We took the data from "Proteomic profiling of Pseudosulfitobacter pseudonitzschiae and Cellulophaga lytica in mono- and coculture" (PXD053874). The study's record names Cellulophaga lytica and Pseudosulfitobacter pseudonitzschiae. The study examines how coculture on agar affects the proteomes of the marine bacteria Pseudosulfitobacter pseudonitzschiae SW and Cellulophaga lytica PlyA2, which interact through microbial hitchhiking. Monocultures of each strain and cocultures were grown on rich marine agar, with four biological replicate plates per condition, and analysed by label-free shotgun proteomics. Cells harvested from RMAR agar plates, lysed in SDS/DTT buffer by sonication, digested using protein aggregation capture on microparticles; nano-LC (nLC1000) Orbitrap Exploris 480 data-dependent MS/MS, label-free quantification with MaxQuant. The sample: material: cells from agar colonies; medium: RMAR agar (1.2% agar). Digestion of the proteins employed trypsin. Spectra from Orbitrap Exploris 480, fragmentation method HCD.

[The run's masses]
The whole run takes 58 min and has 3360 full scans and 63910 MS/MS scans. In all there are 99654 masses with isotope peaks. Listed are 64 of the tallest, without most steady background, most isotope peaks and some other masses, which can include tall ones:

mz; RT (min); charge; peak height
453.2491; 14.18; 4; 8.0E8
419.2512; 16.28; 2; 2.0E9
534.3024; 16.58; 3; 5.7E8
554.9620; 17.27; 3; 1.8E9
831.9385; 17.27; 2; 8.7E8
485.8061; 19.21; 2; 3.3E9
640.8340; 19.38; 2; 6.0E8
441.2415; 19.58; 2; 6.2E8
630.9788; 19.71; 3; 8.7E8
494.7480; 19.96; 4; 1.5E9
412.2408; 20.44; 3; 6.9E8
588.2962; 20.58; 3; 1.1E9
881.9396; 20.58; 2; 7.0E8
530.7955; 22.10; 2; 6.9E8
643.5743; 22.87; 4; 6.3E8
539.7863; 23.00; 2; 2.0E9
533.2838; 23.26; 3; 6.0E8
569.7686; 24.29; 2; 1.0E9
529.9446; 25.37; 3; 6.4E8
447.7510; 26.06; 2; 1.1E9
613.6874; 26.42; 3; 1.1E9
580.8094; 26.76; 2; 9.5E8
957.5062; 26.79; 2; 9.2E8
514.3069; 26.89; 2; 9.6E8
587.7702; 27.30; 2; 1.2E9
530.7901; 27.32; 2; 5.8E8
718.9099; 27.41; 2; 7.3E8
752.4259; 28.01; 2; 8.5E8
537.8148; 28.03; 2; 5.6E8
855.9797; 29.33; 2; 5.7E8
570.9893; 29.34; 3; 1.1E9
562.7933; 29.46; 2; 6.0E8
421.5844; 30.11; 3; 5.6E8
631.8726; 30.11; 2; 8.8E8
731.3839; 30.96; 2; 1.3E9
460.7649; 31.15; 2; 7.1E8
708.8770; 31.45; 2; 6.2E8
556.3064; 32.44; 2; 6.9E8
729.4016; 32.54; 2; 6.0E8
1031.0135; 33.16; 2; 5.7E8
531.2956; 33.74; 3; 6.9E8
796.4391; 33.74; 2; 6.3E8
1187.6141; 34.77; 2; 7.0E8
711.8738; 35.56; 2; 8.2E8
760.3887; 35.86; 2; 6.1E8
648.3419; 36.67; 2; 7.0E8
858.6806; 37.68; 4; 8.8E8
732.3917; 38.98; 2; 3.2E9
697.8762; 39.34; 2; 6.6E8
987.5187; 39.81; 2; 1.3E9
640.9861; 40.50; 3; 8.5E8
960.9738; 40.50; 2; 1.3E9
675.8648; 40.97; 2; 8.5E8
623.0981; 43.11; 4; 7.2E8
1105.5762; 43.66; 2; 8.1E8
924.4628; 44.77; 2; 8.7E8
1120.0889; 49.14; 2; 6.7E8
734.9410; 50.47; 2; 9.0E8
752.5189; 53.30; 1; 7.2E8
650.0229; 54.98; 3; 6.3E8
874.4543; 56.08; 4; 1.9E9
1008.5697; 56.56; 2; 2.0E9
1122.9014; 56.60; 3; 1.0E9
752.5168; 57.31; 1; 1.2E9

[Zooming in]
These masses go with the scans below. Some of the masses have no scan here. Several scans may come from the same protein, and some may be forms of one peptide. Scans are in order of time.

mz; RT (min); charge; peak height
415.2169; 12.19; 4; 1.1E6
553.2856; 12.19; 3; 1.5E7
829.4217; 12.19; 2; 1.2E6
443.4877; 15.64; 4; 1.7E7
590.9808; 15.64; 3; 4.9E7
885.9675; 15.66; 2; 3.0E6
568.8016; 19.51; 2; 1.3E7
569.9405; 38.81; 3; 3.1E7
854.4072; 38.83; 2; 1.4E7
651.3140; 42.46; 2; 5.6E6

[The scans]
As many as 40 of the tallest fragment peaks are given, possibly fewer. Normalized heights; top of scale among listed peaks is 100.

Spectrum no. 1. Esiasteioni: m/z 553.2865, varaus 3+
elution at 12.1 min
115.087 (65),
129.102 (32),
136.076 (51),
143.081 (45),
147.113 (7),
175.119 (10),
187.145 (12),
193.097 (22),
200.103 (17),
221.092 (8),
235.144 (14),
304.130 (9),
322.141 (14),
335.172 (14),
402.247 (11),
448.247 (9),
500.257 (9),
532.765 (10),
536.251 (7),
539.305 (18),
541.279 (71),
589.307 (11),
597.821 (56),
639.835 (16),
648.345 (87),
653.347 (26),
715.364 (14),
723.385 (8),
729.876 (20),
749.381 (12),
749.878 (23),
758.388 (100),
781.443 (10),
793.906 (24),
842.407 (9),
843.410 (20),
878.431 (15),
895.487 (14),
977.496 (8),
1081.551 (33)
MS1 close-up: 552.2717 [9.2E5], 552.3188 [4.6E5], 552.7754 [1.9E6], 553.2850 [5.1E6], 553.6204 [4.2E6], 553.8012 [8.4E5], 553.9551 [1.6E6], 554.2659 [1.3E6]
Proposed peptide: AAGYTLGENKNHNLR
Posterior probability: 99%
Annotated peaks: a2 115.087; imm. Y 136.076; b2 143.081; y1 175.119; int(GY-CO) 193.097; b3 200.103; int(GY) 221.092; int(GYT-H2O) 304.130; int(GYT) 322.141; y3 402.247; y7^2 448.247; y9-NH3^2 532.765; y4 539.305; y9^2 541.279; y10-NH3^2 589.307; y10^2 597.821; y11-NH3^2 639.835; y11^2 648.345; y5 653.347; y12^2 729.876; y13-H2O^2 749.381; y13-NH3^2 749.878; y13^2 758.388; y6 781.443; y14^2 793.906; y7 895.487; y9 1081.551

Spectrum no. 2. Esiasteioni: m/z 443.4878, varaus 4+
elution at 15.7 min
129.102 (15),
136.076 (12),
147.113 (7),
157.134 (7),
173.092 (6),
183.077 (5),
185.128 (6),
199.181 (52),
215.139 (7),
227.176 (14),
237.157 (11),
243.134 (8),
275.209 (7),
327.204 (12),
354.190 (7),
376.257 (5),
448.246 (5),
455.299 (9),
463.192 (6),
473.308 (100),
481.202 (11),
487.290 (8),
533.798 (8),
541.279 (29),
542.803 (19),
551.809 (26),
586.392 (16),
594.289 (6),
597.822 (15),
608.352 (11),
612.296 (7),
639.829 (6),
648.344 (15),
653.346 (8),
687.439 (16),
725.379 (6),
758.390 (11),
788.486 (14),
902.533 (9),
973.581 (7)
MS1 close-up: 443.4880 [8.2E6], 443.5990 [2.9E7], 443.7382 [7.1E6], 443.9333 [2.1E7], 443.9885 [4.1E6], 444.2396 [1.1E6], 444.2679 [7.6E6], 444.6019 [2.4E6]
Relative to scan 1, this peptide measures about 113.08 Da heavier. Shared peaks include that scan's y5, y7^2, y9^2, y10^2, y11^2 and y13^2.
Proposed peptide: LAAGYTLGENKNHNLR
Posterior probability: 90%
Annotated peaks: imm. Y 136.076; a2 157.134; b2 185.128; y7^2 448.246; y9^2 541.279; y10^2 597.822; y11-NH3^2 639.829; y11^2 648.344; y5 653.346; y13^2 758.390
Looks chimeric with: LIEANTTIPTKK [z=3] - y1 147.113; b2 227.176; y2 275.209; y3 376.257; y4 473.308; y5 586.392; y6 687.439; y7 788.486; y8 902.533

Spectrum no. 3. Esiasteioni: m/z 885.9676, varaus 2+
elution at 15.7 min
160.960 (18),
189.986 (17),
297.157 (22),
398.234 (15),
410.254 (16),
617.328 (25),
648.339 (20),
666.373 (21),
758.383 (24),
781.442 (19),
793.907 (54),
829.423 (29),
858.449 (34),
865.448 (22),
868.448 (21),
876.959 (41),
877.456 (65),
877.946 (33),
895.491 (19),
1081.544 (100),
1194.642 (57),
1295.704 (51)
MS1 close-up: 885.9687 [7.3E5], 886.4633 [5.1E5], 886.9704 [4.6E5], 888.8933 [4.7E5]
Compared with scan 1, this peptide measures about 113.08 Da heavier. Recurring here: scan 1's y6, y7, y9, y11^2, y13^2 and y14^2.
Proposed peptide: LAAGYTLGENKNHNLR
Posterior probability: 99%
Annotated peaks: y11^2 648.339; y13^2 758.383; y6 781.442; y14^2 793.907; y15^2 829.423; b9-H2O 858.449; p-H2O^2 876.959; p-NH3^2 877.456; y7 895.491; y9 1081.544; y10 1194.642; y11 1295.704

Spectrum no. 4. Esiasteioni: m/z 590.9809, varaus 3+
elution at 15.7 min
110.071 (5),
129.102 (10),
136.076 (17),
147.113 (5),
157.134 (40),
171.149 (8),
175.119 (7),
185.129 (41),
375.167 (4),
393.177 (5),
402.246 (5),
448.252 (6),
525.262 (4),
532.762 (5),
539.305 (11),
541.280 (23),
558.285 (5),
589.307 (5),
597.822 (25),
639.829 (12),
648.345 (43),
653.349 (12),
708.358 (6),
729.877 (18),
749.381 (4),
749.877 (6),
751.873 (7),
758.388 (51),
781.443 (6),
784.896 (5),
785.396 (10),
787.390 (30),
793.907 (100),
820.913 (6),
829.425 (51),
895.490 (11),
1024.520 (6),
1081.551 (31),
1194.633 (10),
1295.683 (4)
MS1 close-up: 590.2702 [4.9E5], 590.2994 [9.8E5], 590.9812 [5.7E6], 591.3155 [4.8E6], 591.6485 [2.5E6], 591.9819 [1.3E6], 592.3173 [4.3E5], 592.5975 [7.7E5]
The same neutral mass as scan 3, in a different charge state and at about the same time. Shared peaks include that scan's y7, y9, y10, y11, y11^2, y13^2, y14^2 and y15^2.
Proposed peptide: LAAGYTLGENKNHNLR
Posterior probability: 99%
Annotated peaks: imm. H 110.071; imm. Y 136.076; a2 157.134; y1 175.119; b2 185.129; int(AGYT) 393.177; y3 402.246; y7^2 448.252; y9-NH3^2 532.762; y4 539.305; y9^2 541.280; y10-NH3^2 589.307; y10^2 597.822; y11-NH3^2 639.829; y11^2 648.345; y5 653.349; y12^2 729.877; y13-H2O^2 749.381; y13-NH3^2 749.877; y13^2 758.388; y6 781.443; y14-H2O^2 784.896; y14-NH3^2 785.396; y14^2 793.907; y15-NH3^2 820.913; y15^2 829.425; y7 895.490; y8 1024.520; y9 1081.551; y10 1194.633; y11 1295.683

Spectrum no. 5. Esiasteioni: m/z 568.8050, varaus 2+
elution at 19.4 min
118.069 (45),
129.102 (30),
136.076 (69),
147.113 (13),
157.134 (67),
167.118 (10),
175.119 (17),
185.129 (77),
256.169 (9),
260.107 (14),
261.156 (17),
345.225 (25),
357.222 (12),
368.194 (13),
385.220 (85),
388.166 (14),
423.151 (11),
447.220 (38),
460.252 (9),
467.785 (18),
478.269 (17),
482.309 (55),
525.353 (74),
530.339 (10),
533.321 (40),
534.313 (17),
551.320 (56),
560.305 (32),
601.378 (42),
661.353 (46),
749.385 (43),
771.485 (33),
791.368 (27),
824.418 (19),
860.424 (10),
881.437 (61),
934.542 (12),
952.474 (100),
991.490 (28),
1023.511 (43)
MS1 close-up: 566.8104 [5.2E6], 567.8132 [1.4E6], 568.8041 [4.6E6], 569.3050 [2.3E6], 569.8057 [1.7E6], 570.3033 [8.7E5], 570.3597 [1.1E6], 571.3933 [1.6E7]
Compared with scan 3, the neutral mass is about 634.33 Da lighter. Moved by the same mass: scan 3's y6 to 147.113 (y1 here), y9 to 447.220 (y4 here), y10 to 560.305 (y5 here).
Proposed peptide: LAAGYTLGENK
Posterior probability: 99%
Annotated peaks: y1-H2O 129.102; imm. Y 136.076; y1 147.113; a2 157.134; b2-H2O 167.118; b2 185.129; b3 256.169; y2 261.156; y4 447.220; y5 560.305; y6 661.353; y7 824.418; y8 881.437; y9 952.474; y10 1023.511

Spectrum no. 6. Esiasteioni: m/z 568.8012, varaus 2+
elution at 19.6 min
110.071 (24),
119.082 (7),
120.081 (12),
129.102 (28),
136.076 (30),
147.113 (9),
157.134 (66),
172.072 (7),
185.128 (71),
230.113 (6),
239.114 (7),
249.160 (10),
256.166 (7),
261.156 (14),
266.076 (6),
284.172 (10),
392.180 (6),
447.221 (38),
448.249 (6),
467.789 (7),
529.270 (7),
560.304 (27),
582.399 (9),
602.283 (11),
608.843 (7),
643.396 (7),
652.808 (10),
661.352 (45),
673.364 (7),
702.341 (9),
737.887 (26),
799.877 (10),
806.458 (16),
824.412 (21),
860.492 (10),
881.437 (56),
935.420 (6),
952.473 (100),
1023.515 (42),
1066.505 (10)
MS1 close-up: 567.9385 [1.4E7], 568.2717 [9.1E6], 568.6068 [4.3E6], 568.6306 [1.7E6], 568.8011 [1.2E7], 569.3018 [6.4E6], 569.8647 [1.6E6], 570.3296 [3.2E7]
Same precursor as scan 5 and at about the same time. Recurring here: that scan's y2, y4, y5, y6, y7, y8, y9 and y10.
Proposed peptide: LAAGYTLGENK
Posterior probability: 99%
Annotated peaks: y1-H2O 129.102; imm. Y 136.076; y1 147.113; a2 157.134; b2 185.128; b3 256.166; y2 261.156; y4 447.221; y5 560.304; y6 661.352; y7 824.412; y8 881.437; y9 952.473; y10 1023.515

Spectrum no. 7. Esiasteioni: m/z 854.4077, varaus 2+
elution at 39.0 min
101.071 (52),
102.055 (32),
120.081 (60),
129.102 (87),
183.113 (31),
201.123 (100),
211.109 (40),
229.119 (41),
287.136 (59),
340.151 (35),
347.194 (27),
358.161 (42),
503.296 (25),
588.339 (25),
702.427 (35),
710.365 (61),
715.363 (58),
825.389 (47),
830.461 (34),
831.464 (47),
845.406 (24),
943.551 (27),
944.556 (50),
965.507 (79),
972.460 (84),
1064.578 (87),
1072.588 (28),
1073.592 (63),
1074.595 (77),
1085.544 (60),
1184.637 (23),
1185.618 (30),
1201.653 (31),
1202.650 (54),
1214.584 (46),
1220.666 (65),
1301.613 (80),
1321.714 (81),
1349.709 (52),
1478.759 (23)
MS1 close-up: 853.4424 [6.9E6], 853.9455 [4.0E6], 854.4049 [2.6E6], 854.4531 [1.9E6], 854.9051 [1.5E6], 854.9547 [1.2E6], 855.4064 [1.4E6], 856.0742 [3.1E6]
Proposed peptide: YDKSELFDGFFSPR
Posterior probability: 99%
Annotated peaks: imm. E 102.055; imm. F 120.081; y6 710.365; y12^2 715.363; y7 825.389; p-H2O^2 845.406; y8 972.460; y9 1085.544; y10 1214.584; y11 1301.613
Looks chimeric with: EVEFQELEIQLAEK [z=2] - b2 229.119; y3 347.194; b3 358.161; y5 588.339; y7 830.461; y8 943.551; y9 1072.588

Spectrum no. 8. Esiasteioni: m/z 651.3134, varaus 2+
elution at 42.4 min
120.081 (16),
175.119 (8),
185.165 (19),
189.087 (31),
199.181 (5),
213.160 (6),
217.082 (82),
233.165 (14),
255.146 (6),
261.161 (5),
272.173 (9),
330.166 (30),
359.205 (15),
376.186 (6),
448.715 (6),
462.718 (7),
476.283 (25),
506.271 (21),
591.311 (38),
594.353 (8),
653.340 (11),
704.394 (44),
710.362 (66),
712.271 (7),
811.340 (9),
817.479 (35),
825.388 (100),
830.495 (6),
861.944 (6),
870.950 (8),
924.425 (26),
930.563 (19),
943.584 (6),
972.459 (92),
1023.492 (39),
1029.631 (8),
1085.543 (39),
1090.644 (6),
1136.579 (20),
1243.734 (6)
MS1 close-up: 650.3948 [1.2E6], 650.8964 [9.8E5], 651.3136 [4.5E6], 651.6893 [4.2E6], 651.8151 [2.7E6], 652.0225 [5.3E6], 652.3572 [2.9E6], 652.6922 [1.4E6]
Compared with scan 7, this peptide measures about 406.19 Da lighter. Recurring here: that scan's y6, y7, y8 and y9.
Proposed peptide: SELFDGFFSPR
Posterior probability: 99%
Annotated peaks: imm. F 120.081; y1 175.119; a2 189.087; b2 217.082; int(LF-CO) 233.165; y2-NH3 255.146; int(LF) 261.161; y2 272.173; b3 330.166; y3 359.205; int(LFD) 376.186; y4 506.271; y5 653.340; y6 710.362; y7 825.388; y8 972.459; y9 1085.543

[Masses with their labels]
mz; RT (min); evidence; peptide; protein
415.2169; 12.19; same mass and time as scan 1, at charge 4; AAGYTLGENKNHNLR; TonB-dependent receptor (F0RES1)
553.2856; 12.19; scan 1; AAGYTLGENKNHNLR; TonB-dependent receptor (F0RES1)
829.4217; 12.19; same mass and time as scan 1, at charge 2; AAGYTLGENKNHNLR; TonB-dependent receptor (F0RES1)
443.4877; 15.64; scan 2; LAAGYTLGENKNHNLR; TonB-dependent receptor (F0RES1)
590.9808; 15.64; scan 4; LAAGYTLGENKNHNLR; TonB-dependent receptor (F0RES1)
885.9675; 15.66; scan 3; LAAGYTLGENKNHNLR; TonB-dependent receptor (F0RES1)
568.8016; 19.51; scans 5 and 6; LAAGYTLGENK; TonB-dependent receptor (F0RES1)
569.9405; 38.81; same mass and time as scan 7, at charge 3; YDKSELFDGFFSPR; TonB-dependent receptor (F0RES1)
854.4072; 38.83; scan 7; YDKSELFDGFFSPR; TonB-dependent receptor (F0RES1)
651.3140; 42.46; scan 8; SELFDGFFSPR; TonB-dependent receptor (F0RES1)

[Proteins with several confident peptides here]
- Scans 1, 2, 3, 4, 5, 6, 7 and 8: 5 peptides of TonB-dependent receptor (Celly_1047, F0RES1). These scans cover residues 596-625 of its 934 residues.